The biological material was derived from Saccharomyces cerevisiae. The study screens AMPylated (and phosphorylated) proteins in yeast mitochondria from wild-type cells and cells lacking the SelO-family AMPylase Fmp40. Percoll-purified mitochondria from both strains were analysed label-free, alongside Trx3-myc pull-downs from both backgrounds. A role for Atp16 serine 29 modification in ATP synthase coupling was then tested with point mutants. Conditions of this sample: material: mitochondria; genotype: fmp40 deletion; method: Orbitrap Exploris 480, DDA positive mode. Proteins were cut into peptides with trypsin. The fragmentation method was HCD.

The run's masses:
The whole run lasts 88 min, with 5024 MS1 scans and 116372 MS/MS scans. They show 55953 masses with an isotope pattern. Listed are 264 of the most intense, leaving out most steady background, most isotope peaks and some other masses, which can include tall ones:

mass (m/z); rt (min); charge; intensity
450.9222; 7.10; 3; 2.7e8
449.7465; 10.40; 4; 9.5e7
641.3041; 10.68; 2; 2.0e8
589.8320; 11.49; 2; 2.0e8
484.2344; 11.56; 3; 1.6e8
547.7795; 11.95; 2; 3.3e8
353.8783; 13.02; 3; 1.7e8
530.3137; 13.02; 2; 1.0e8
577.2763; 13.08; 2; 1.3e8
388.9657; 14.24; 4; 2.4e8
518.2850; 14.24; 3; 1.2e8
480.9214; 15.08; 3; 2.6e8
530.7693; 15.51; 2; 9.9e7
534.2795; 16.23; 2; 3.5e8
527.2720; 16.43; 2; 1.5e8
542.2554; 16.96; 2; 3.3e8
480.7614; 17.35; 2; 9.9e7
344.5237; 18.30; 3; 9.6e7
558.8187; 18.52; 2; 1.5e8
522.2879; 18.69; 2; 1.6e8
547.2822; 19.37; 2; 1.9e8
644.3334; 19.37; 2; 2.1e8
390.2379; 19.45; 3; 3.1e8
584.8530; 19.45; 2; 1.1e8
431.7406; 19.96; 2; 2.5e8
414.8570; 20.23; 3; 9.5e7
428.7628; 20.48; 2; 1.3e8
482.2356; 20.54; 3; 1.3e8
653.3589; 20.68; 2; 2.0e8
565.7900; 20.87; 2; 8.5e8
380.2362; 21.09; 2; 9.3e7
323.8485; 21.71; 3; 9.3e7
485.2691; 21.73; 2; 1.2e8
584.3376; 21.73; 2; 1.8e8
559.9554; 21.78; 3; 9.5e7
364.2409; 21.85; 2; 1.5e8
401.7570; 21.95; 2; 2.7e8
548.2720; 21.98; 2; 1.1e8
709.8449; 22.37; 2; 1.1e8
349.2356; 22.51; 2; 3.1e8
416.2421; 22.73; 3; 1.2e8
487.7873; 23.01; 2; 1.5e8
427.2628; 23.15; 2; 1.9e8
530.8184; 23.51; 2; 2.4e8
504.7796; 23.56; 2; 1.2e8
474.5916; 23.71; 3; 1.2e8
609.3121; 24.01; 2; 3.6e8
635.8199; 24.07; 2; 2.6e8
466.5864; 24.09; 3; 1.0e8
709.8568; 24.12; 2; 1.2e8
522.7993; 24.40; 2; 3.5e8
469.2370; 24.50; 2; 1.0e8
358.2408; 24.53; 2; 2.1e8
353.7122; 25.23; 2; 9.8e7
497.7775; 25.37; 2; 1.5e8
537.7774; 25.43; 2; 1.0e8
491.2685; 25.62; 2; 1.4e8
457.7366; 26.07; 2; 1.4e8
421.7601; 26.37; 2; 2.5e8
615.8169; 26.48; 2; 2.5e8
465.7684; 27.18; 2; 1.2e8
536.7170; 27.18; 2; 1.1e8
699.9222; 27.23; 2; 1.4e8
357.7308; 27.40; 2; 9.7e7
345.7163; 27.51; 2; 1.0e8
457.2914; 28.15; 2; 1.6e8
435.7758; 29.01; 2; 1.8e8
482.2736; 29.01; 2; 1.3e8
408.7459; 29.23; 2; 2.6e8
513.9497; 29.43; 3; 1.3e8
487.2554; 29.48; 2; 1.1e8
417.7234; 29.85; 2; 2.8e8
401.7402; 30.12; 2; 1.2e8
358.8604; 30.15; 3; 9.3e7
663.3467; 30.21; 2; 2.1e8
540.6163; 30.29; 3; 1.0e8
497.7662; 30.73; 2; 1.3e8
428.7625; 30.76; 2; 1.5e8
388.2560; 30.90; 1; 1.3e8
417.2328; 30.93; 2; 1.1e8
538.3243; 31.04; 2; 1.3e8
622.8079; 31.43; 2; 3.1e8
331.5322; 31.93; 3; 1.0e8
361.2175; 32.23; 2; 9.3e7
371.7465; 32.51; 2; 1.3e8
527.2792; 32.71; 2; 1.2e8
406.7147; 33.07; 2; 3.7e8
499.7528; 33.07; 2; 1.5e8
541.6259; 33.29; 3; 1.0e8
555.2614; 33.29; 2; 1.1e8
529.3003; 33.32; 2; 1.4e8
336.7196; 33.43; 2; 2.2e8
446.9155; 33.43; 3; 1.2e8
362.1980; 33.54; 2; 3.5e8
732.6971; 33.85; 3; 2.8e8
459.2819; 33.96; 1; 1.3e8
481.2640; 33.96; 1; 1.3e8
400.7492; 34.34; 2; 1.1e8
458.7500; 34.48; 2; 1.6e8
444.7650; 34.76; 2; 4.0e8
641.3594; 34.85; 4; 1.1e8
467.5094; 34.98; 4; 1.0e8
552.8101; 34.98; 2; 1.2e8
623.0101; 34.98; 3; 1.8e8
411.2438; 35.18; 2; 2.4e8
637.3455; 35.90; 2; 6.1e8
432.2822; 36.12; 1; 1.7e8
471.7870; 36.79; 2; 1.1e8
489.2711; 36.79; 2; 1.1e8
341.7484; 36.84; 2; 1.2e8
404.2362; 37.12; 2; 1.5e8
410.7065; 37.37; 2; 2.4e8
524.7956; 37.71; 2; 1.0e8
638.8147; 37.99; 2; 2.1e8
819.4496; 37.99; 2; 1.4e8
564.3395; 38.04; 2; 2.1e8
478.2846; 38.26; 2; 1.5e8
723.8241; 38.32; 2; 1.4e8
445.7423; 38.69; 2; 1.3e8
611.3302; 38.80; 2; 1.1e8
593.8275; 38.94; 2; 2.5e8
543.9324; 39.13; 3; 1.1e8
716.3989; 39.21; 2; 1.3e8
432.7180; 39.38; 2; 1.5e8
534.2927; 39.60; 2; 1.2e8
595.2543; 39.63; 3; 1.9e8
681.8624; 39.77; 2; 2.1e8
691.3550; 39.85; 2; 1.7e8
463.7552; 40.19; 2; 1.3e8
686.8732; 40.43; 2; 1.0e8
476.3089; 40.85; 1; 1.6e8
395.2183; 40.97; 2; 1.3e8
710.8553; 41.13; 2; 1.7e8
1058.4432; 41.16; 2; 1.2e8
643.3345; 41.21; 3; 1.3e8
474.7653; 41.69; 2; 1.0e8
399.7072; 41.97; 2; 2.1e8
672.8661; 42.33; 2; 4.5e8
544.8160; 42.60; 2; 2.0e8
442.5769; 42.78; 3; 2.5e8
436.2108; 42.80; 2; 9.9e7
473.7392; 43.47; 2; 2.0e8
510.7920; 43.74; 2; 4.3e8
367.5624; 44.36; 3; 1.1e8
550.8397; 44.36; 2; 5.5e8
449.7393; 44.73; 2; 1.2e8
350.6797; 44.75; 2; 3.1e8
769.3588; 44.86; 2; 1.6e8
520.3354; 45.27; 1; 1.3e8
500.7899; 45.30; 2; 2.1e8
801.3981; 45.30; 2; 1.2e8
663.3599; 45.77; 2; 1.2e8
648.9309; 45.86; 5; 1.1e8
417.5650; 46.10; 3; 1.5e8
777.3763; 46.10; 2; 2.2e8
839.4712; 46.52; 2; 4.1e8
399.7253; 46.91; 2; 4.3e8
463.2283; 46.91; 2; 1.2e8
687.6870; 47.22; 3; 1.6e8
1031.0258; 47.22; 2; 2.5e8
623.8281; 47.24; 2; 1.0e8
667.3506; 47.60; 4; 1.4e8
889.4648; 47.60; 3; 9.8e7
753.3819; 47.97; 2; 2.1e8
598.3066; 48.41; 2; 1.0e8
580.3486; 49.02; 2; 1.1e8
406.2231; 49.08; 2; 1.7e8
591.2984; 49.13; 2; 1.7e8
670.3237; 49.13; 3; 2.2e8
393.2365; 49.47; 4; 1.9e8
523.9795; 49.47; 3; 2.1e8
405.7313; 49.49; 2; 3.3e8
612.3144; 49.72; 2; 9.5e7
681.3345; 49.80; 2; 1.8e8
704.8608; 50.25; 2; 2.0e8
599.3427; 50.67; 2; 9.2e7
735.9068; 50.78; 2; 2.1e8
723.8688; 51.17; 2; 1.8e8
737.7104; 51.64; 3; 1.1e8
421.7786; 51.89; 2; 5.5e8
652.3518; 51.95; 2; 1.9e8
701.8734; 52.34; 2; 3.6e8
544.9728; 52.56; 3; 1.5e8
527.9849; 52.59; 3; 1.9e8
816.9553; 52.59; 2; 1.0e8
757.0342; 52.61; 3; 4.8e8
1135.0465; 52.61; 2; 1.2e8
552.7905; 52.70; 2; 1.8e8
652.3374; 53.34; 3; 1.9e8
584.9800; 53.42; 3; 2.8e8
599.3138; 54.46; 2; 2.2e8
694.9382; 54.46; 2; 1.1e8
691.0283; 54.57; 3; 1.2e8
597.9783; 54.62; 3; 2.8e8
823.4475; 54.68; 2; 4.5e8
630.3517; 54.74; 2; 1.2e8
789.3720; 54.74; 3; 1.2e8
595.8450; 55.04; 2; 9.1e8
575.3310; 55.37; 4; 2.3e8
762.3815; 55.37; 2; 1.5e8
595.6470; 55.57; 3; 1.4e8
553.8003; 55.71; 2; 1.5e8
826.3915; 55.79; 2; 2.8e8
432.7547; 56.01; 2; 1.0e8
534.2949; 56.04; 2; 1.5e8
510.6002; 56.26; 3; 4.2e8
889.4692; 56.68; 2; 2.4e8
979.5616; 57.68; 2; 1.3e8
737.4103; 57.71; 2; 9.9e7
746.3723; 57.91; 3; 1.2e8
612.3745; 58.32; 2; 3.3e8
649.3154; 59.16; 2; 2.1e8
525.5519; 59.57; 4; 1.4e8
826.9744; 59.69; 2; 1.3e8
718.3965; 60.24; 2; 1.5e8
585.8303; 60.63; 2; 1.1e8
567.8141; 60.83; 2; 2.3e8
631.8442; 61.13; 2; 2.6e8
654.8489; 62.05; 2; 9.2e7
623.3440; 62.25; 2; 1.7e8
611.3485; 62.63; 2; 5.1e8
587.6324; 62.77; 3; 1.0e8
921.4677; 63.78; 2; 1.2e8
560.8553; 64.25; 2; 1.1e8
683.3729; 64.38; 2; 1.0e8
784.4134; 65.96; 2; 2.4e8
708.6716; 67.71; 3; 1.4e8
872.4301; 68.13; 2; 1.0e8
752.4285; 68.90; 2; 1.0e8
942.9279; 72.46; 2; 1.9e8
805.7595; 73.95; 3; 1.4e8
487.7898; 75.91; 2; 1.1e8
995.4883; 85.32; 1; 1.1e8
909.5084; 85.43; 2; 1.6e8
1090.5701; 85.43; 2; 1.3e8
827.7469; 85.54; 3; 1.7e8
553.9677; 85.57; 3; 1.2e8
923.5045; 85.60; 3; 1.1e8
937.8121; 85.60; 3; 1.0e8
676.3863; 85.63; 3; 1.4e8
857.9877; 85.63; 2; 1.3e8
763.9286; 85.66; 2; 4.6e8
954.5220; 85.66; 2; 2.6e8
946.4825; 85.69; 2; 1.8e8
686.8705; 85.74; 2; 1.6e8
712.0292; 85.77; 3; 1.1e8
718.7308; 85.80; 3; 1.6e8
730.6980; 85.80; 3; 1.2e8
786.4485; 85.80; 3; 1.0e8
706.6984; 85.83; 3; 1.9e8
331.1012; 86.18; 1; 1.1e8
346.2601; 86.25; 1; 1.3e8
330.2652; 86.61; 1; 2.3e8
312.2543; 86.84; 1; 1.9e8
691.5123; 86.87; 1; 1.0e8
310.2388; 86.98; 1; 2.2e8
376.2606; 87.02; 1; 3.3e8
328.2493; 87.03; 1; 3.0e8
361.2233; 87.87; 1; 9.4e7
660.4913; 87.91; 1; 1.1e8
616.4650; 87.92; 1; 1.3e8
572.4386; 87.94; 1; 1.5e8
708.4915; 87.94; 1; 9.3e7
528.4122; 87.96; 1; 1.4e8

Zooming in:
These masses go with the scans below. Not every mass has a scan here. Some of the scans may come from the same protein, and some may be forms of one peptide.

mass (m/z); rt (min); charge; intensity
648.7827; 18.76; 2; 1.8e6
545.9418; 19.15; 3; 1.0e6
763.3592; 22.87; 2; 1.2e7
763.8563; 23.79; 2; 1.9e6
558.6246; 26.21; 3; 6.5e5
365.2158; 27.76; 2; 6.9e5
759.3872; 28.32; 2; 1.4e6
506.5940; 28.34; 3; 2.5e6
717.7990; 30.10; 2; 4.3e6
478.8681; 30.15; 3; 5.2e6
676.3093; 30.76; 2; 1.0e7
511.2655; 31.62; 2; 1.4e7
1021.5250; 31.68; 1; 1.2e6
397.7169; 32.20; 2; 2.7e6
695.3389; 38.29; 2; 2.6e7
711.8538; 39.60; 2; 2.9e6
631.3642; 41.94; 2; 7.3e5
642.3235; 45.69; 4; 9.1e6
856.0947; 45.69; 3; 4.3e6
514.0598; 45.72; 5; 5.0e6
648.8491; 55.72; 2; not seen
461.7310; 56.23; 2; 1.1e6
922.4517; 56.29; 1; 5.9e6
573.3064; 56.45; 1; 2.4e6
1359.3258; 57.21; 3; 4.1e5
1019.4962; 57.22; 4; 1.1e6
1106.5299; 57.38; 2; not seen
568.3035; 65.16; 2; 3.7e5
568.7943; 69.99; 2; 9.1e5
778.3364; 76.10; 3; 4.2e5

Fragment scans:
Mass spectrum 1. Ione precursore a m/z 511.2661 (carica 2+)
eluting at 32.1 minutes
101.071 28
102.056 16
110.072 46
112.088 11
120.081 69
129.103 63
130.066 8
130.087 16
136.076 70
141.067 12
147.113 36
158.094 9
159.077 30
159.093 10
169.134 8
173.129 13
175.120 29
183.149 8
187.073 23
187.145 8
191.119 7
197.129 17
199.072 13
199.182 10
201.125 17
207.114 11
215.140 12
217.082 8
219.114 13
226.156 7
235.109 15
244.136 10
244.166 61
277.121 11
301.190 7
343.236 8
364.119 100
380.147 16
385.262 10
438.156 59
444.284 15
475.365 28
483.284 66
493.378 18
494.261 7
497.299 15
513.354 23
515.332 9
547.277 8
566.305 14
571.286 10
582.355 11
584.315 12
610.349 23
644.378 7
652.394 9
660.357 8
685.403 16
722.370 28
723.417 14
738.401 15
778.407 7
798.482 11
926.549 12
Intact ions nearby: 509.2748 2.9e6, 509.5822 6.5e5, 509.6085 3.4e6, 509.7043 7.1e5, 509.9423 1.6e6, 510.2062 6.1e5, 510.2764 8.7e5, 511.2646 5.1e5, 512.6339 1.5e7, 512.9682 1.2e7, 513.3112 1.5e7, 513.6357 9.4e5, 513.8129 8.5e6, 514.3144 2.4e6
Best match: GEISEYVPK
Estimated probability: 99%
Protein: Large ribosomal subunit protein mL46 (MRPL17, P36528)
Assigned peaks:
  147.11 y_1 +K
  244.17 y_2 +P
  343.24 y_3 +V
  722.37 y_6 +SEY
  187.07 b_2 +GE
  129.10 y_1-18
  130.09 y_1-17
  226.16 y_2-18
  159.08 a_2
  380.15 int. SEY
  102.06 imm. E
  136.08 imm. Y

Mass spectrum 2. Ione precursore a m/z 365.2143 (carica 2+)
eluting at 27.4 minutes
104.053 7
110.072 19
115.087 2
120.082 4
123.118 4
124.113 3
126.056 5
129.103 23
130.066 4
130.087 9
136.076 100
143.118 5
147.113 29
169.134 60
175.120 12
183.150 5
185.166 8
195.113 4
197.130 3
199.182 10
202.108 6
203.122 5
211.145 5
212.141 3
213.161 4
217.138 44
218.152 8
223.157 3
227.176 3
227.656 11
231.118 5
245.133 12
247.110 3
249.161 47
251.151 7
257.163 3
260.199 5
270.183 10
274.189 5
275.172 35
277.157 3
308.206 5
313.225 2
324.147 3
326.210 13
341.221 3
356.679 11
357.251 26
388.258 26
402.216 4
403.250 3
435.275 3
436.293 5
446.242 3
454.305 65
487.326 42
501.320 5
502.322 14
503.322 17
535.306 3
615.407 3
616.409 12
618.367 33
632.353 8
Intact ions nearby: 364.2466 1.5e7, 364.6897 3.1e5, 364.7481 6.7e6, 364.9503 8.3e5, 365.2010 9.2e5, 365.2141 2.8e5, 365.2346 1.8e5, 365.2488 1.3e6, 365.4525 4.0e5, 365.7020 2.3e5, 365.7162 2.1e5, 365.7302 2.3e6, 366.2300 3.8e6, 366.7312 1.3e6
Best match: no reliable match

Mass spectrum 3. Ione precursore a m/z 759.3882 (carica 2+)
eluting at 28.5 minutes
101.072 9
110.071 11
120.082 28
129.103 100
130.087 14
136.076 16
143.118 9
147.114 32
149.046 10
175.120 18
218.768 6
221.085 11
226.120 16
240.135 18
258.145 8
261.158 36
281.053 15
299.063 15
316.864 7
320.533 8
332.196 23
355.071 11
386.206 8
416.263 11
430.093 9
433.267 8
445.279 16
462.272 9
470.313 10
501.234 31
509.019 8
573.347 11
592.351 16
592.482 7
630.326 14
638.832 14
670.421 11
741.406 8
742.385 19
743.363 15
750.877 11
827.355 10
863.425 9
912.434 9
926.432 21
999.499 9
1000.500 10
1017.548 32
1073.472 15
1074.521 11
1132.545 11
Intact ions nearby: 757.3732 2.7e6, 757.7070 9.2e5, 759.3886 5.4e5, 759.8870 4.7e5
Best match: KEQDPDNVFLANK
Estimated probability: 99%
Protein: D-arabinono-1,4-lactone oxidase (ALO1, P54783)
Assigned peaks:
  147.11 y_1 +K
  261.16 y_2 +N
  332.20 y_3 +A
  445.28 y_4 +L
  592.35 y_5 +F
  1017.55 y_9
  258.15 b_2 +KE
  386.21 b_3 +Q
  501.23 b_4 +D
  827.36 b_7 +PDN
  926.43 b_8 +V
  129.10 y_1-18
  130.09 y_1-17
  1000.50 y_9-17
  240.14 b_2-18
  750.88 parent-17(2+)
  101.07 imm. Q
  120.08 imm. F

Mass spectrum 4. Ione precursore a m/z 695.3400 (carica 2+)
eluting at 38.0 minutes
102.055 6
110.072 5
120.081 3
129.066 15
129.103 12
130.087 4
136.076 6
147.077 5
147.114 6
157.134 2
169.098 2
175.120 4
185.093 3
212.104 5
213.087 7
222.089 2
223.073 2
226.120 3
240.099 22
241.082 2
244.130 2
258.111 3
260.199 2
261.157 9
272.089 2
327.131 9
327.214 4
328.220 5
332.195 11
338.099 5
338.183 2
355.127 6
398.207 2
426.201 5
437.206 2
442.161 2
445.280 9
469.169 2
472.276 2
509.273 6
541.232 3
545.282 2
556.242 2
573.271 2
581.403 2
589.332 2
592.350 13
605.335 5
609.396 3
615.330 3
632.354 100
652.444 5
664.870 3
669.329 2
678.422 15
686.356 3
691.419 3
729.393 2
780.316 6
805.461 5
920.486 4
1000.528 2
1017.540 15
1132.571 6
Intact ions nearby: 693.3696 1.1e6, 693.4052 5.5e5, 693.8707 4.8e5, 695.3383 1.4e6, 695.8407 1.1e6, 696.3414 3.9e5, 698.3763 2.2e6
Relative to scan 3, the neutral mass is about 128.10 Da lighter. Shared peaks include that scan's y_1, y_2, y_3, y_4, y_5 and y_9. Shifted by that mass: that scan's b_3 to 258.11 (b_2 here).
Best match: EQDPDNVFLANK
Estimated probability: 99%
Protein: D-arabinono-1,4-lactone oxidase (ALO1, P54783)
Assigned peaks:
  147.11 y_1 +K
  261.16 y_2 +N
  332.20 y_3 +A
  445.28 y_4 +L
  592.35 y_5 +F
  691.42 y_6 +V
  805.46 y_7 +N
  920.49 y_8 +D
  1017.54 y_9 +P
  509.27 y_9(2+)
  1132.57 y_10 +D
  258.11 b_2 +EQ
  129.10 y_1-18
  130.09 y_1-17
  244.13 y_2-17
  240.10 b_2-18
  241.08 b_2-17
  355.13 b_3-18
  780.32 b_7-18
  102.06 a_1
  327.13 int. PDN
  426.20 int. PDNV
  442.16 int. DPDN
  573.27 int. PDNVF
  686.36 int. PDNVFL
  120.08 imm. F

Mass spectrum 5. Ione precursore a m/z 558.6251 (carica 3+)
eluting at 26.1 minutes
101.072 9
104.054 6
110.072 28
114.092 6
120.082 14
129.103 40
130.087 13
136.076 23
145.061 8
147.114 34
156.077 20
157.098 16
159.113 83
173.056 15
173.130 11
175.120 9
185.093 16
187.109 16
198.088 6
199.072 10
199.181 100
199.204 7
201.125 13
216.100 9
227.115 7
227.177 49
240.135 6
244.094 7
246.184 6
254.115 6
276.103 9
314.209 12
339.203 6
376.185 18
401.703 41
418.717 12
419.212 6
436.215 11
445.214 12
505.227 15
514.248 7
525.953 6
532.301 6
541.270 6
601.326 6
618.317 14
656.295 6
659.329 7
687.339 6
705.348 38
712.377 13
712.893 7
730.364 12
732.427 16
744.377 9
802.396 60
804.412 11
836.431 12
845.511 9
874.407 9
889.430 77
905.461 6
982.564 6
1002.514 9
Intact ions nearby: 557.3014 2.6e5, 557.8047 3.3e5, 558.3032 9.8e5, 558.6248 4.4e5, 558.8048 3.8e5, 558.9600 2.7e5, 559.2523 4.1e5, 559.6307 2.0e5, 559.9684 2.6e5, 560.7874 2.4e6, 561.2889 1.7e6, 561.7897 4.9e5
Best match: SVM[Oxidation]QTEHISLTNAVK
Estimated probability: 99%
Protein: Mitochondrial ornithine transporter 1 (ORT1, Q12375)
Assigned peaks:
  147.11 y_1 +K
  246.18 y_2 +V
  159.11 y_3(2+) +A
  532.30 y_5 +TN
  732.43 y_7 +SL
  845.51 y_8 +I
  982.56 y_9 +H
  744.38 y_13(2+)
  187.11 b_2 +SV
  129.10 y_1-18
  130.09 y_1-17
  101.07 imm. Q
  104.05 imm. M
  110.07 imm. H
Another precursor seems to contribute: LLSPSIENDK (2+), giving b_2 227.18, b_3 314.21, y_3 376.19, y_4 505.23, y_6 705.35, y_7 802.40, y_8 889.43, y_9 1002.51

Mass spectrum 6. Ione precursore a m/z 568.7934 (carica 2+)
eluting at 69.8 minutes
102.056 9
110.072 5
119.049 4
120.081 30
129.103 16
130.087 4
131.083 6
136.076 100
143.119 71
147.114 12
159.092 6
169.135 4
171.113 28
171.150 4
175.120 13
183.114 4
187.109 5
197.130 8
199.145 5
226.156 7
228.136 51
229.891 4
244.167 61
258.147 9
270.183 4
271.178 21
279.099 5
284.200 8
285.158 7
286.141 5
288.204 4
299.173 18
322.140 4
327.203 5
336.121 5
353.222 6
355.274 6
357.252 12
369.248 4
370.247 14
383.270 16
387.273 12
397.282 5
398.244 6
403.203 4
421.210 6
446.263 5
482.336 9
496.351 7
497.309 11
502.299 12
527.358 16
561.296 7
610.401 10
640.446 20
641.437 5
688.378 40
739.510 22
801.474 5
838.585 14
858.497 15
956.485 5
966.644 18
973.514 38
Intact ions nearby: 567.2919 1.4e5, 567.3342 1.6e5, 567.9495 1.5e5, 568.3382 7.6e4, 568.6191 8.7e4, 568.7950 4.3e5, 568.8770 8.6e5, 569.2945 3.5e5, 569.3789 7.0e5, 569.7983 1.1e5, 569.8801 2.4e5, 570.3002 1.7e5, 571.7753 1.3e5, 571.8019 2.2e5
Best match: YN[Deamidated]GIWDVIR
Estimated probability: 99%
Protein: Mitochondrial fusion and transport protein UGO1 (UGO1, Q03327)
Assigned peaks:
  175.12 y_1 +R
  288.20 y_2 +I
  387.27 y_3 +V
  502.30 y_4 +D
  688.38 y_5 +W
  801.47 y_6 +I
  858.50 y_7 +G
  973.51 y_8 +N[Deamidated]
  279.10 b_2 +YN[Deamidated]
  336.12 b_3 +G
  271.18 y_2-17
  370.25 y_3-17
  956.49 y_8-17
  286.14 int. N[Deamidated]GI
  136.08 imm. Y
  159.09 imm. W

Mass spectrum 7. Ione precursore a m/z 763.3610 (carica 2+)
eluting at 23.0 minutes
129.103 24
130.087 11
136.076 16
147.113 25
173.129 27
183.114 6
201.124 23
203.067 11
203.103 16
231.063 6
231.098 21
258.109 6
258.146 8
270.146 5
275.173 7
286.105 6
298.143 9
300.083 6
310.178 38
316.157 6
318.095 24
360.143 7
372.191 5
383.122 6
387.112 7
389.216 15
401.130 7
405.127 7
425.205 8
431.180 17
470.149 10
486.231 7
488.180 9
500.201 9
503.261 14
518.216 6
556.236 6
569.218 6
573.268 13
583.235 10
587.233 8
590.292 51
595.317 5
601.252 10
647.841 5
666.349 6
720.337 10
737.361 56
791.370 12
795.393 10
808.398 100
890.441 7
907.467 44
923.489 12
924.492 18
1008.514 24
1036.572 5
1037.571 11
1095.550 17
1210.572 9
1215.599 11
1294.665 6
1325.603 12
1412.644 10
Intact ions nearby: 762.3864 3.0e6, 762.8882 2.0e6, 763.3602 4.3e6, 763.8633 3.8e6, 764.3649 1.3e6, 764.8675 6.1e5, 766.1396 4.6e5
Best match: LSDDSTVAFSNNQK
Estimated probability: 99%
Protein: Large ribosomal subunit protein mL46 (MRPL17, P36528)
Assigned peaks:
  147.11 y_1 +K
  275.17 y_2 +Q
  389.22 y_3 +N
  503.26 y_4 +N
  590.29 y_5 +S
  737.36 y_6 +F
  808.40 y_7 +A
  907.47 y_8 +V
  1008.51 y_9 +T
  1095.55 y_10 +S
  1210.57 y_11 +D
  1325.60 y_12 +D
  1412.64 y_13 +S
  201.12 b_2 +LS
  431.18 b_4 +DD
  518.22 b_5 +S
  129.10 y_1-18
  130.09 y_1-17
  258.15 y_2-17
  372.19 y_3-17
  486.23 y_4-17
  573.27 y_5-17
  720.34 y_6-17
  791.37 y_7-17
  890.44 y_8-17
  183.11 b_2-18
  298.14 b_3-18
  500.20 b_5-18
  601.25 b_6-18
  173.13 a_2
  203.07 int. SD
  231.06 int. DD
  300.08 int. SDD-18
  318.10 int. SDD
  405.13 int. SDDS

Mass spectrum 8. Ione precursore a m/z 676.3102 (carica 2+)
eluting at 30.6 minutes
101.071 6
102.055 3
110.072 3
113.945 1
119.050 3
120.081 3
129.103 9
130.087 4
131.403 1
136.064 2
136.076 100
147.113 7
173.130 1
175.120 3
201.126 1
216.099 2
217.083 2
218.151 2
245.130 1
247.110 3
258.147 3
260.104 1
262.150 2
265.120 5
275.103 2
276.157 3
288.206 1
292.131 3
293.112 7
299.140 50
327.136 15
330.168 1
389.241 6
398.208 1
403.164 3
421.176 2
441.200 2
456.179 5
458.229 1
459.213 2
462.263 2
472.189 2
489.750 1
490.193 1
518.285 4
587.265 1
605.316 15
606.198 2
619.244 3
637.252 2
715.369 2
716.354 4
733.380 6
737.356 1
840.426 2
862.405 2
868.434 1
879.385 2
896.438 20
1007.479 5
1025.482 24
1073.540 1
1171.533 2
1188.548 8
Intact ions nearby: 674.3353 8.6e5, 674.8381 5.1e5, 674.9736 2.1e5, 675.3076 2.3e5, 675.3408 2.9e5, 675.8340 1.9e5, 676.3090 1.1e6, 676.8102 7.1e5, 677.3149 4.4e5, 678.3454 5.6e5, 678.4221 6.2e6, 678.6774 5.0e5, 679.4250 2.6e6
Best match: YYEYQSELEK
Estimated probability: 99%
Protein: Large ribosomal subunit protein mL46 (MRPL17, P36528)
Assigned peaks:
  147.11 y_1 +K
  276.16 y_2 +E
  389.24 y_3 +L
  518.29 y_4 +E
  605.32 y_5 +S
  733.38 y_6 +Q
  896.44 y_7 +Y
  1025.48 y_8 +E
  1188.55 y_9 +Y
  327.14 b_2 +YY
  456.18 b_3 +E
  619.24 b_4 +Y
  129.10 y_1-18
  130.09 y_1-17
  258.15 y_2-18
  715.37 y_6-18
  716.35 y_6-17
  1007.48 y_8-18
  1171.53 y_9-17
  299.14 a_2
  216.10 int. QS
  217.08 int. SE
  265.12 int. YE-28
  275.10 int. YE-18
  292.13 int. YQ
  293.11 int. YE
  330.17 int. SEL
  403.16 int. EYQ-18
  421.18 int. EYQ
  458.23 int. QSEL
  459.21 int. SELE
  101.07 imm. Q
  102.06 imm. E
  136.08 imm. Y

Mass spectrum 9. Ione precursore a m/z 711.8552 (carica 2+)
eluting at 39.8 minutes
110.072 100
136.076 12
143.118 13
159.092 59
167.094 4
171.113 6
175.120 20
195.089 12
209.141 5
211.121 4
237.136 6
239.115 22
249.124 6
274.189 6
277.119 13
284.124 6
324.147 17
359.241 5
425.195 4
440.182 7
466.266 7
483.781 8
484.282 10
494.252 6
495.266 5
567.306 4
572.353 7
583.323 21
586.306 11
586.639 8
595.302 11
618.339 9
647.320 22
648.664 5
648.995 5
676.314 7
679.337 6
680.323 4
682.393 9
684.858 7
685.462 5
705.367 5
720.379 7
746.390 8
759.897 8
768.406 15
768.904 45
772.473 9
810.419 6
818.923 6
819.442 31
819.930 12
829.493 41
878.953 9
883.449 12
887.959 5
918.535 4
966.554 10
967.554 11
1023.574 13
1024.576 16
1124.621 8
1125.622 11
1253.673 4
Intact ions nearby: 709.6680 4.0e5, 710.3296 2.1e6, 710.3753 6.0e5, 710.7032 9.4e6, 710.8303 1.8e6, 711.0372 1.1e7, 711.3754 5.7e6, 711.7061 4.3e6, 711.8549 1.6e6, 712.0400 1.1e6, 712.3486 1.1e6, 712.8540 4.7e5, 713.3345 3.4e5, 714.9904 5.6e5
Best match: EFYVHVPM[Oxidation]EVR with an M+1 precursor
Estimated probability: 80%
Competing matches: anything else - 20%
Protein: D-arabinono-1,4-lactone oxidase (ALO1, P54783), if the peptide is right
Assigned peaks:
  175.12 y_1 +R
  274.19 y_2 +V
  647.32 y_5 +PM[Oxidation]E
  746.39 y_6 +V
  883.45 y_7 +H
  277.12 b_2 +EF
  440.18 b_3 +Y
  676.31 b_5 +VH
  583.32 y_5-64
  682.39 y_6-64
  249.12 a_2
  110.07 imm. H
  136.08 imm. Y

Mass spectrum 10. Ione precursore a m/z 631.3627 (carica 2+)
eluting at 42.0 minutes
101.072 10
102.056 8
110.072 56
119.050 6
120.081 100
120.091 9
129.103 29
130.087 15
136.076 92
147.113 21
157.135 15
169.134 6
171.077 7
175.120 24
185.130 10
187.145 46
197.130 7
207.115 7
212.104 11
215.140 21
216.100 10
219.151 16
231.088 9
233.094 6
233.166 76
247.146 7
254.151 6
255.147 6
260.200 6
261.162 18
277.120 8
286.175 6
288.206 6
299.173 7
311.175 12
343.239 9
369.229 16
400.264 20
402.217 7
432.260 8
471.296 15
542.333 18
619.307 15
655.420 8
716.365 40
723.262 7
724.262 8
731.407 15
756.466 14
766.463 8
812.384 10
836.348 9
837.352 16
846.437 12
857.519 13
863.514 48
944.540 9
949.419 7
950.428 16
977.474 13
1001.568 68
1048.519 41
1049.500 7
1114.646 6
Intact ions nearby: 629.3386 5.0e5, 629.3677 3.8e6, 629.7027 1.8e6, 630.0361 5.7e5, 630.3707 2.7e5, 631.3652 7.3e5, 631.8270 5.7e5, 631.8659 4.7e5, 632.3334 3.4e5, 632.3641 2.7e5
Best match: FLGSTTLAAGPVK
Estimated probability: 99%
Protein: D-arabinono-1,4-lactone oxidase (ALO1, P54783)
Assigned peaks:
  147.11 y_1 +K
  343.24 y_3 +PV
  400.26 y_4 +G
  471.30 y_5 +A
  542.33 y_6 +A
  655.42 y_7 +L
  756.47 y_8 +T
  857.52 y_9 +T
  944.54 y_10 +S
  1001.57 y_11 +G
  1114.65 y_12 +L
  261.16 b_2 +FL
  129.10 y_1-18
  130.09 y_1-17
  233.17 a_2
  254.15 int. GPV
  286.18 int. TLA
  120.08 imm. F

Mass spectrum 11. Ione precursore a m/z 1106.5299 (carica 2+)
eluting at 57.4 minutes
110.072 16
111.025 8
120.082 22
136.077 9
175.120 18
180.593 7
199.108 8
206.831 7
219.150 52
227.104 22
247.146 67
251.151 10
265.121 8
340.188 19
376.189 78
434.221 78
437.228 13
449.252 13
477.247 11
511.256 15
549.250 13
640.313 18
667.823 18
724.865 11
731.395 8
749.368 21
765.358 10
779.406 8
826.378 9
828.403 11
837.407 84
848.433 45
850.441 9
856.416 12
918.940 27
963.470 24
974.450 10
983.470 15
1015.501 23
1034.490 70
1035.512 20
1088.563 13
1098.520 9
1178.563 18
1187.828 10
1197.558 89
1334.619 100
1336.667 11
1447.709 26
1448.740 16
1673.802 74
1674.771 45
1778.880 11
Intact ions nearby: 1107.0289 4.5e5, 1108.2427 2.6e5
Best match: FVEYPELHYADVTVDAGMR
Estimated probability: 99%
Protein: D-arabinono-1,4-lactone oxidase (ALO1, P54783)
Assigned peaks:
  175.12 y_1 +R
  434.22 y_4 +AGM
  549.25 y_5 +D
  749.37 y_7 +TV
  848.43 y_8 +V
  963.47 y_9 +D
  1034.49 y_10 +A
  1197.56 y_11 +Y
  1334.62 y_12 +H
  667.82 y_12(2+)
  1447.71 y_13 +L
  1673.80 y_15 +PE
  837.41 y_15(2+)
  918.94 y_16(2+) +Y
  983.47 y_17(2+) +E
  247.15 b_2 +FV
  376.19 b_3 +E
  765.36 b_6 +YPE
  1015.50 b_8 +LH
  1178.56 b_9 +Y
  828.40 y_15-18(2+)
  974.45 y_17-18(2+)
  219.15 a_2
  199.11 int. PE-28
  227.10 int. PE
  251.15 int. LH
  340.19 int. PEL
  477.25 int. PELH
  640.31 int. PELHY
  110.07 imm. H
  120.08 imm. F
  136.08 imm. Y

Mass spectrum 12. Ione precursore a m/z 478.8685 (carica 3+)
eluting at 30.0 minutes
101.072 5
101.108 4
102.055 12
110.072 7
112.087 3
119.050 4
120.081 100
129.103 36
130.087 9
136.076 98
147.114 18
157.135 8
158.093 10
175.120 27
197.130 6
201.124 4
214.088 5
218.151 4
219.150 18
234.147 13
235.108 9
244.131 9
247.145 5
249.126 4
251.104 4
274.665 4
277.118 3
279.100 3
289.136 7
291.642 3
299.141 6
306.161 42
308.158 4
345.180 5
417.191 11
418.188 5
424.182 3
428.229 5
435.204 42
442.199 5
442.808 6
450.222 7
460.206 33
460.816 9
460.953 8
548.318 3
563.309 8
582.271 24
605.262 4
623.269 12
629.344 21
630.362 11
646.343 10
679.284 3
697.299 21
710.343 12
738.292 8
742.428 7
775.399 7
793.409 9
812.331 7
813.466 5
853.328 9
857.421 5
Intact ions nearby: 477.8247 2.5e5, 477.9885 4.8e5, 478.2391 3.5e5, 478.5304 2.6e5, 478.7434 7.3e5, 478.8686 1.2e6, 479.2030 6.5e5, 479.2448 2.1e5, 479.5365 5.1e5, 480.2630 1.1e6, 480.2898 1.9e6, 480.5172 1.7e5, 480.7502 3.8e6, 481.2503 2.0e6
Best match: KDTDYDDFEMR
Estimated probability: 99%
Protein: D-arabinono-1,4-lactone oxidase (ALO1, P54783)
Assigned peaks:
  175.12 y_1 +R
  306.16 y_2 +M
  435.20 y_3 +E
  582.27 y_4 +F
  291.64 y_4(2+)
  697.30 y_5 +D
  812.33 y_6 +D
  244.13 b_2 +KD
  345.18 b_3 +T
  460.21 b_4 +D
  623.27 b_5 +Y
  738.29 b_6 +D
  853.33 b_7 +D
  158.09 y_1-17
  289.14 y_2-17
  417.19 y_3-18
  679.28 y_5-18
  442.20 b_4-18
  605.26 b_5-18
  101.11 a_1
  249.13 int. FE-28
  251.10 int. DY-28
  277.12 int. FE
  279.10 int. DY
  102.06 imm. E
  112.09 imm. R-17
  120.08 imm. F
  136.08 imm. Y

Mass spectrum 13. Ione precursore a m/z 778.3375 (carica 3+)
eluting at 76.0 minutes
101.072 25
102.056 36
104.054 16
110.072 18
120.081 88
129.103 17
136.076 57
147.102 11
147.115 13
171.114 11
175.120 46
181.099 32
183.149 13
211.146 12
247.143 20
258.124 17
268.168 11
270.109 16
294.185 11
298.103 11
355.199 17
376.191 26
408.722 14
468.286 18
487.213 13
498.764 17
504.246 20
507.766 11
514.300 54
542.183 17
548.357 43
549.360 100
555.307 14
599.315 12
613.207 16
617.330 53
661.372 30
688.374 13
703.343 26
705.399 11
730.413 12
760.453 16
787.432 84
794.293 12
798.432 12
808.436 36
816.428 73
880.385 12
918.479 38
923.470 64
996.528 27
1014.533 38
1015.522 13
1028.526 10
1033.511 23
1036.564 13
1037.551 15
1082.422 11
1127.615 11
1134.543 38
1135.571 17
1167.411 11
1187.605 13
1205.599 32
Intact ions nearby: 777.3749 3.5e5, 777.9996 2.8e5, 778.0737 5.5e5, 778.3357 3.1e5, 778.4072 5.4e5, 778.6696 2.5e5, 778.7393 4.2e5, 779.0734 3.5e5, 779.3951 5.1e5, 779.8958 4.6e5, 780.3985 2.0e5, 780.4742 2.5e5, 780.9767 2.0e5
Best match: EGEEDAYDEEEIDFFPIER with an M+1 precursor
Estimated probability: 90%
Protein: Mitochondrial fusion and transport protein UGO1 (UGO1, Q03327)
Assigned peaks:
  175.12 y_1 +R
  514.30 y_4 +PIE
  661.37 y_5 +F
  808.44 y_6 +F
  923.47 y_7 +D
  1036.56 y_8 +I
  794.29 b_7
  1167.41 b_10 +DEE
  703.34 y_11-18(2+)
  298.10 b_3-18
  542.18 b_5-18
  613.21 b_6-18
  102.06 a_1
  376.19 int. IDF
  120.08 imm. F
  136.08 imm. Y

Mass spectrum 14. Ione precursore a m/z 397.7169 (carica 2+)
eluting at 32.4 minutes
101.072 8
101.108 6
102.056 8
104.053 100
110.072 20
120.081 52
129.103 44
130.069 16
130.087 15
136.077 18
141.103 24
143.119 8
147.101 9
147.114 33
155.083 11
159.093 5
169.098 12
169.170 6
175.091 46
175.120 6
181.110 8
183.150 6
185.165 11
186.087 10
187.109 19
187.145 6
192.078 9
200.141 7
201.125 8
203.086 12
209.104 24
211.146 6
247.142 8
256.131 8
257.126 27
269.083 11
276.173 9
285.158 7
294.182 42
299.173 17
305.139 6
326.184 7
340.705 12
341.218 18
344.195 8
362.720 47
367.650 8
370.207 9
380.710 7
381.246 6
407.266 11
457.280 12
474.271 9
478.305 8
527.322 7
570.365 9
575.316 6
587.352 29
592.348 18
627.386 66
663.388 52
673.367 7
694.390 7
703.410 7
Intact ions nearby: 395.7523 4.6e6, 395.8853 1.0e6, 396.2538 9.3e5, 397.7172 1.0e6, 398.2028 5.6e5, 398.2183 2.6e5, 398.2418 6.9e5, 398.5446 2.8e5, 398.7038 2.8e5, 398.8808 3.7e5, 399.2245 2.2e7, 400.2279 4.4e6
Best match: MANALFK
Estimated probability: 99%
Protein: Mitochondrial fusion and transport protein UGO1 (UGO1, Q03327)
Assigned peaks:
  147.11 y_1 +K
  294.18 y_2 +F
  407.27 y_3 +L
  478.31 y_4 +A
  592.35 y_5 +N
  663.39 y_6 +A
  203.09 b_2 +MA
  129.10 y_1-18
  130.09 y_1-17
  276.17 y_2-18
  575.32 y_5-17
  175.09 a_2
  257.13 int. ANA
  299.17 int. NAL
  101.11 imm. K
  104.05 imm. M
  120.08 imm. F

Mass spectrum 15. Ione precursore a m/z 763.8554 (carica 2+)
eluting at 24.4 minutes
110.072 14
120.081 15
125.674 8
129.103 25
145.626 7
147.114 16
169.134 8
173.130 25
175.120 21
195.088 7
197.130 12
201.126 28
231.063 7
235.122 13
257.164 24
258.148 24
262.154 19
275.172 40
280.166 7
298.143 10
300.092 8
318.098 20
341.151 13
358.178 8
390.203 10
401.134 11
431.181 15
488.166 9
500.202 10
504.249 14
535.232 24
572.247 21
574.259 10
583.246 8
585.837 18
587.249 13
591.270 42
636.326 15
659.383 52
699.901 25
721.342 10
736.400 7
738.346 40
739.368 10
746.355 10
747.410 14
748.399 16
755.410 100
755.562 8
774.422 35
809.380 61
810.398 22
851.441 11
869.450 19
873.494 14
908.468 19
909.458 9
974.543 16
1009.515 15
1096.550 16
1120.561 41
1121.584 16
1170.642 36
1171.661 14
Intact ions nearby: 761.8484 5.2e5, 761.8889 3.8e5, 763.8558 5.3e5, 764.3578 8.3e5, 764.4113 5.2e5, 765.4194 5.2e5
Relative to scan 7, this peptide measures about 0.99 Da heavier. The peaks in common include that scan's b_2, b_4, y_1 and y_2. Shifted by that mass: scan 7's y_3 to 390.20, y_4 to 504.25, y_5 to 591.27, y_6 to 738.35, y_7 to 809.38.
Best match: LSDDSTVAFSNN[Deamidated]QK
Estimated probability: 99%
Protein: Large ribosomal subunit protein mL46 (MRPL17, P36528)
Assigned peaks:
  147.11 y_1 +K
  275.17 y_2 +Q
  390.20 y_3 +N[Deamidated]
  504.25 y_4 +N
  591.27 y_5 +S
  738.35 y_6 +F
  809.38 y_7 +A
  908.47 y_8 +V
  1009.52 y_9 +T
  1096.55 y_10 +S
  201.13 b_2 +LS
  431.18 b_4 +DD
  129.10 y_1-18
  257.16 y_2-18
  258.15 y_2-17
  574.26 y_5-17
  298.14 b_3-18
  500.20 b_5-18
  173.13 a_2
  318.10 int. SDD
  120.08 imm. F

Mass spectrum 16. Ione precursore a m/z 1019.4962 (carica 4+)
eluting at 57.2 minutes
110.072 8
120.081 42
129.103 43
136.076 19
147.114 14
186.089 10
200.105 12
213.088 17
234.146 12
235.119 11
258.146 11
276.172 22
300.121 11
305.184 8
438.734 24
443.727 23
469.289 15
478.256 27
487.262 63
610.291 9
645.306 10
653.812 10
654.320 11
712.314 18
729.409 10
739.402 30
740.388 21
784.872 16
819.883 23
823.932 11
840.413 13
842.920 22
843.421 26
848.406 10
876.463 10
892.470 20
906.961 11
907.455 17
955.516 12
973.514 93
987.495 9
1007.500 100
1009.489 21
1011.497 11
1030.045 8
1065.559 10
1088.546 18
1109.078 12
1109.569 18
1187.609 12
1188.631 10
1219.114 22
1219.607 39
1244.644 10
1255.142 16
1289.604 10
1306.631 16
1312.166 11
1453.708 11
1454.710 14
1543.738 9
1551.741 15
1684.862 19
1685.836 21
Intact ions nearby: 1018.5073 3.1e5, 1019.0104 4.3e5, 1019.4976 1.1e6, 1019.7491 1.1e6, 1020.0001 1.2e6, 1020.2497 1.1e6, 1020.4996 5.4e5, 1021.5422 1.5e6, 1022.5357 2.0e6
Best match: AQIRPYYDPDSFNAGYSAVFKPDEGVVDPHGYTIASK
Estimated probability: 99%
Protein: Mitochondrial fusion and transport protein UGO1 (UGO1, Q03327)
Assigned peaks:
  147.11 y_1 +K
  234.15 y_2 +S
  305.18 y_3 +A
  739.40 y_7
  876.46 y_8 +H
  438.73 y_8(2+)
  973.51 y_9 +P
  487.26 y_9(2+)
  1088.55 y_10 +D
  1187.61 y_11 +V
  842.92 y_16(2+)
  906.96 y_17(2+) +K
  1030.05 y_19(2+) +VF
  1065.56 y_20(2+) +A
  1109.08 y_21(2+) +S
  1219.11 y_23(2+) +GY
  200.11 b_2 +AQ
  469.29 b_4 +IR
  729.41 b_6 +PY
  892.47 b_7 +Y
  1007.50 b_8 +D
  610.29 b_10(2+) +PD
  1306.63 b_11 +S
  653.81 b_11(2+)
  1453.71 b_12 +F
  819.88 b_14(2+) +NA
  848.41 b_15(2+) +G
  1551.74 b_28(2+)
  129.10 y_1-18
  955.52 y_9-18
  478.26 y_9-18(2+)
  1289.60 b_11-17
  645.31 b_11-17(2+)
  186.09 int. NA
  213.09 int. DP
  235.12 int. PH
  258.15 int. SAV
  276.17 int. FK
  300.12 int. PDS
  110.07 imm. H
  120.08 imm. F
  136.08 imm. Y
  654.32 b_11(2+) M+1
  843.42 y_16(2+) M+1
  1219.61 y_23(2+) M+1
  1454.71 b_12 M+1

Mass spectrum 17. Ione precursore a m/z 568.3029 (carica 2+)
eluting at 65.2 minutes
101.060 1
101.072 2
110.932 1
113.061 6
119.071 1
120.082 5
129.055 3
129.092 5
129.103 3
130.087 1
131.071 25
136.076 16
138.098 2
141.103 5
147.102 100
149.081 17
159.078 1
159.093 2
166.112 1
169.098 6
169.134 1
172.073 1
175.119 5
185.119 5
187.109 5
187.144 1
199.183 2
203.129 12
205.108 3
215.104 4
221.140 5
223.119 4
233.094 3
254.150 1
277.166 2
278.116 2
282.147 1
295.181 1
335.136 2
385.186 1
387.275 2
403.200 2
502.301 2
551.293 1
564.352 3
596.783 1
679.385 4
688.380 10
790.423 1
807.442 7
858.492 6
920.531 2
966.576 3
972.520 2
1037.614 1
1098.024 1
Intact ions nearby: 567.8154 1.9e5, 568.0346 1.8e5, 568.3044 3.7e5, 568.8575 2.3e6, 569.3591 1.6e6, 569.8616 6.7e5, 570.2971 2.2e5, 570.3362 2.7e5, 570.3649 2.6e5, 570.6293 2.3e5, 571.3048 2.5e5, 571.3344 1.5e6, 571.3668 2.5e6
Against scan 6, this peptide measures about 0.98 Da lighter. Shared peaks include scan 6's y_1, y_3, y_4, y_5 and y_7. Shifted by that mass: scan 6's b_2 to 278.12, b_3 to 335.14, y_8 to 972.52.
Best match: YNGIWDVIR
Estimated probability: 99%
Protein: Mitochondrial fusion and transport protein UGO1 (UGO1, Q03327)
Assigned peaks:
  175.12 y_1 +R
  387.28 y_3 +VI
  502.30 y_4 +D
  688.38 y_5 +W
  858.49 y_7 +GI
  972.52 y_8 +N
  278.12 b_2 +YN
  335.14 b_3 +G
  136.08 imm. Y
  159.09 imm. W

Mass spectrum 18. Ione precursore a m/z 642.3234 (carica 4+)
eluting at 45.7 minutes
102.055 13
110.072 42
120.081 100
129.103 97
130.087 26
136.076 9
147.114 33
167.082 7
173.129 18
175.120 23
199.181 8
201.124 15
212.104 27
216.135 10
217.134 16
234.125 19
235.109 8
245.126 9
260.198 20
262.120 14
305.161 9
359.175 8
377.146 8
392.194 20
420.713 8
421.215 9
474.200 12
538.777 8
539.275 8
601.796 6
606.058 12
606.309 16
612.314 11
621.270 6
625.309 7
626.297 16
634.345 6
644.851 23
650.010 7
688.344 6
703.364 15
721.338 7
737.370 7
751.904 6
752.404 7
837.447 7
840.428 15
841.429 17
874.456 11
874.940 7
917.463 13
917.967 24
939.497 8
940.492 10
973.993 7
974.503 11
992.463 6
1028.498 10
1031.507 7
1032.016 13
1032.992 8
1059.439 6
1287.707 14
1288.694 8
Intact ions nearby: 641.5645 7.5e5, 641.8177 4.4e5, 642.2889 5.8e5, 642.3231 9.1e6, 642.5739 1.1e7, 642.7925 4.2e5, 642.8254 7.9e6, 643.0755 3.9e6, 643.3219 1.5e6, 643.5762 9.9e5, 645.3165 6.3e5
Best match: FPNFDLSDESKPLHVHAENELK
Estimated probability: 90%
Protein: Large ribosomal subunit protein mL46 (MRPL17, P36528)
Assigned peaks:
  147.11 y_1 +K
  260.20 y_2 +L
  703.36 y_6
  840.43 y_7 +H
  420.71 y_7(2+)
  939.50 y_8 +V
  538.78 y_9(2+) +H
  245.13 b_2 +FP
  359.18 b_3 +N
  621.27 b_5 +FD
  129.10 y_1-18
  130.09 y_1-17
  217.13 a_2
  377.15 int. NFD
  474.20 int. PNFD
  102.06 imm. E
  110.07 imm. H
  120.08 imm. F
  539.28 y_9(2+) M+1

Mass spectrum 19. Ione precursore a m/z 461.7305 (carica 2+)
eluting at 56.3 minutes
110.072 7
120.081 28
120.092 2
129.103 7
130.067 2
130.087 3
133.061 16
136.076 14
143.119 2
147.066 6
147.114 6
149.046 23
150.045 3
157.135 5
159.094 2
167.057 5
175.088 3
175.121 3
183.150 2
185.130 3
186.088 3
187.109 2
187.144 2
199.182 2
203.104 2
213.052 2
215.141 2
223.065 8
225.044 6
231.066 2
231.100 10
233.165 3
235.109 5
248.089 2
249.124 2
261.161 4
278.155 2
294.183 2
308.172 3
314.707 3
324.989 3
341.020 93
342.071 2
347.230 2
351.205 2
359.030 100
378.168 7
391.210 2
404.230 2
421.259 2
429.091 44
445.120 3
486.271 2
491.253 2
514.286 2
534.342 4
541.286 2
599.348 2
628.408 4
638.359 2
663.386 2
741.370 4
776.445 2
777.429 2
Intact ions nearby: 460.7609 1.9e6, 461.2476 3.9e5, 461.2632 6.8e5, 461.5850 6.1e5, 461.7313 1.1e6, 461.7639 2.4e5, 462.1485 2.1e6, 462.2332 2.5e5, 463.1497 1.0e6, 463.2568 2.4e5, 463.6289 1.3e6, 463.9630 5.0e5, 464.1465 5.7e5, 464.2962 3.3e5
Best match: TEFLLADN
Estimated probability: 90%
Protein: Large ribosomal subunit protein mL46 (MRPL17, P36528)
Assigned peaks:
  133.06 y_1 +N
  248.09 y_2 +D
  231.10 b_2 +TE
  378.17 b_3 +F
  491.25 b_4 +L
  203.10 a_2
  120.08 imm. F

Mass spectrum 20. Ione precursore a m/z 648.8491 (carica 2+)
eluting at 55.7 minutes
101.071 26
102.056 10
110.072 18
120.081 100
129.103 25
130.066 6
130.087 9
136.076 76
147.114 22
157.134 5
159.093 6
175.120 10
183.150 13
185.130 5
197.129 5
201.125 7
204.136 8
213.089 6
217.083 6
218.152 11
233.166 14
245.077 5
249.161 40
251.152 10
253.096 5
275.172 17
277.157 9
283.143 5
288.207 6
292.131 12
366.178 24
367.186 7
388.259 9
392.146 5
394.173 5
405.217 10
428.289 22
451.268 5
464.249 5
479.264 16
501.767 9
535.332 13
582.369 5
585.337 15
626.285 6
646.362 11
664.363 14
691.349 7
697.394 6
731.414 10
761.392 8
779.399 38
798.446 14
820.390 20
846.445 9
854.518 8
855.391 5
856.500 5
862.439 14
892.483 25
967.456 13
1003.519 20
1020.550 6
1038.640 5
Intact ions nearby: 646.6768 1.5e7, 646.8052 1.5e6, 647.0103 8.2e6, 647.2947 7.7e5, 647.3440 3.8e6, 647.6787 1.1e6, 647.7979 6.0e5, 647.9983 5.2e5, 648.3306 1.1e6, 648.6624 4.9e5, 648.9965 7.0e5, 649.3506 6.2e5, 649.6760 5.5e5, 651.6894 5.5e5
Best match: LYQLN[Deamidated]EFLGAK
Estimated probability: 99%
Protein: D-arabinono-1,4-lactone oxidase (ALO1, P54783)
Assigned peaks:
  147.11 y_1 +K
  218.15 y_2 +A
  275.17 y_3 +G
  388.26 y_4 +L
  535.33 y_5 +F
  664.36 y_6 +E
  779.40 y_7 +N[Deamidated]
  892.48 y_8 +L
  1020.55 y_9 +Q
  277.16 b_2 +LY
  405.22 b_3 +Q
  129.10 y_1-18
  130.09 y_1-17
  201.13 y_2-17
  646.36 y_6-18
  761.39 y_7-18
  1003.52 y_9-17
  501.77 y_9-18(2+)
  249.16 a_2
  217.08 int. N[Deamidated]E-28
  245.08 int. N[Deamidated]E
  292.13 int. YQ
  392.15 int. N[Deamidated]EF
  101.07 imm. Q
  102.06 imm. E
  120.08 imm. F
  136.08 imm. Y

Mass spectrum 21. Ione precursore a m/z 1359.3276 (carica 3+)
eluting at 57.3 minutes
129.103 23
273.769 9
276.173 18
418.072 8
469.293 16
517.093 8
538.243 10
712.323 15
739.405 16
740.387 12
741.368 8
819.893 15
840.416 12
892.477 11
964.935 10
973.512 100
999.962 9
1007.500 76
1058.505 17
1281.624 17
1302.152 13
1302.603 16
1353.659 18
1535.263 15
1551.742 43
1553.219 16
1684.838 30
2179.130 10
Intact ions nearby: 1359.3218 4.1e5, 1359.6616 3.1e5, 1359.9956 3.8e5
Best match: AQIRPYYDPDSFNAGYSAVFKPDEGVVDPHGYTIASK with an M+1 precursor
Estimated probability: 60%
Competing matches: anything else - 40%
Protein: Mitochondrial fusion and transport protein UGO1 (UGO1, Q03327), if the peptide is right
Assigned peaks:
  739.41 y_7
  973.51 y_9 +PH
  1684.84 y_16
  469.29 b_4
  892.48 b_7 +PYY
  1007.50 b_8 +D
  819.89 b_14(2+)
  1058.51 b_19(2+)
  1551.74 b_28(2+)
  129.10 y_1-18
  964.94 b_17-17(2+)
  999.96 b_18-18(2+)
  276.17 int. FK

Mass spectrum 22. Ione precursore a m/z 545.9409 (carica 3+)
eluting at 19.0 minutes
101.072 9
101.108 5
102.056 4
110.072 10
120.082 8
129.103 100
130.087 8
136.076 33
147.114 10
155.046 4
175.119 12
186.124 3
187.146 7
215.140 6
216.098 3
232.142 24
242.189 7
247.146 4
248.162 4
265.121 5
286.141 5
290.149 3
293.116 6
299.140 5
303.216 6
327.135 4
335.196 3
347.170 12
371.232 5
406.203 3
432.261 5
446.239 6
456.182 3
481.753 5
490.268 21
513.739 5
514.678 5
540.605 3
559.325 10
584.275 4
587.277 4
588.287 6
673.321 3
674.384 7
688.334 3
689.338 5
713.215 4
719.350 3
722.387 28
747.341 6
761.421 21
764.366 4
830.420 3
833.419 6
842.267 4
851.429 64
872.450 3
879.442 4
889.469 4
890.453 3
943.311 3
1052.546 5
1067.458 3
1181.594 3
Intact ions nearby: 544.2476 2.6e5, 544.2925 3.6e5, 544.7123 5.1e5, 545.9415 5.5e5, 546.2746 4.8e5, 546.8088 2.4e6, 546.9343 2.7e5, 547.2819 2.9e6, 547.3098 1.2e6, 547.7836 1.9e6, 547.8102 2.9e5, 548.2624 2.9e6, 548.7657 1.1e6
Best match: KYYEYQSELEKR
Estimated probability: 99%
Protein: Large ribosomal subunit protein mL46 (MRPL17, P36528)
Assigned peaks:
  175.12 y_1 +R
  303.22 y_2 +K
  432.26 y_3 +E
  674.38 y_5 +EL
  761.42 y_6 +S
  889.47 y_7 +Q
  1052.55 y_8 +Y
  1181.59 y_9 +E
  584.28 b_4
  747.34 b_5 +Y
  872.45 y_7-17
  101.11 a_1
  719.35 a_5
  101.07 imm. Q
  102.06 imm. E
  136.08 imm. Y

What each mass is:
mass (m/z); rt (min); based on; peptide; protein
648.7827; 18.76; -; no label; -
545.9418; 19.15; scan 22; KYYEYQSELEKR; MRPL17
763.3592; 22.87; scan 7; LSDDSTVAFSNNQK; MRPL17
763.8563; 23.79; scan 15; LSDDSTVAFSNN[Deamidated]QK; MRPL17
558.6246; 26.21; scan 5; SVM[Oxidation]QTEHISLTNAVK; ORT1
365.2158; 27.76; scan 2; no label; -
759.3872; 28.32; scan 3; KEQDPDNVFLANK; ALO1
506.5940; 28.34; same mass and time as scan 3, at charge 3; KEQDPDNVFLANK; ALO1
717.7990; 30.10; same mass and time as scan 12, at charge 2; KDTDYDDFEMR; ALO1
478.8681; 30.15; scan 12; KDTDYDDFEMR; ALO1
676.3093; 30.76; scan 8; YYEYQSELEK; MRPL17
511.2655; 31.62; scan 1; GEISEYVPK; MRPL17
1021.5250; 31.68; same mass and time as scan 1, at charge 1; GEISEYVPK; MRPL17
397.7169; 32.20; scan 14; MANALFK; UGO1
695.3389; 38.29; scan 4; EQDPDNVFLANK; ALO1
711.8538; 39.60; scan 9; EFYVHVPM[Oxidation]EVR with an M+1 precursor (uncertain); ALO1, if the peptide is right
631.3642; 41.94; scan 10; FLGSTTLAAGPVK; ALO1
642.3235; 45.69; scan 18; FPNFDLSDESKPLHVHAENELK; MRPL17
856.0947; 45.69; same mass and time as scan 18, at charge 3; FPNFDLSDESKPLHVHAENELK; MRPL17
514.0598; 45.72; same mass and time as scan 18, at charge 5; FPNFDLSDESKPLHVHAENELK; MRPL17
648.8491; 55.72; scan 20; LYQLN[Deamidated]EFLGAK; ALO1
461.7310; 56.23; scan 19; TEFLLADN; MRPL17
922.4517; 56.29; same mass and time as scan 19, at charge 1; TEFLLADN; MRPL17
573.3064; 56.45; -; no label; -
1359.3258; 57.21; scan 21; AQIRPYYDPDSFNAGYSAVFKPDEGVVDPHGYTIASK with an M+1 precursor (uncertain); UGO1, if the peptide is right
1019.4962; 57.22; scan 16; AQIRPYYDPDSFNAGYSAVFKPDEGVVDPHGYTIASK; UGO1
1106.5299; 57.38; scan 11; FVEYPELHYADVTVDAGMR; ALO1
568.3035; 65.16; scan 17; YNGIWDVIR; UGO1
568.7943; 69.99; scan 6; YN[Deamidated]GIWDVIR; UGO1
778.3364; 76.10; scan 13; EGEEDAYDEEEIDFFPIER with an M+1 precursor; UGO1

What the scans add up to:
- Scans 1, 7, 8, 15, 18, 19 and 22: 6 peptides of Large ribosomal subunit protein mL46 (MRPL17, P36528). These scans cover residues 47-58, 116-129, 179-200, 260-268 and 274-281 of its 281 residues.
- Scans 3, 4, 10, 11, 12 and 20: 6 peptides of D-arabinono-1,4-lactone oxidase (ALO1, P54783). These scans cover residues 80-109, 453-476 and 498-510 of its 526 residues. Scan 9 may belong here too.
- Scans 6, 13, 14, 16 and 17: 4 peptides of Mitochondrial fusion and transport protein UGO1 (UGO1, Q03327). These scans cover residues 13-49, 62-68, 174-192 and 452-460 of its 502 residues. Scan 21 may belong here too.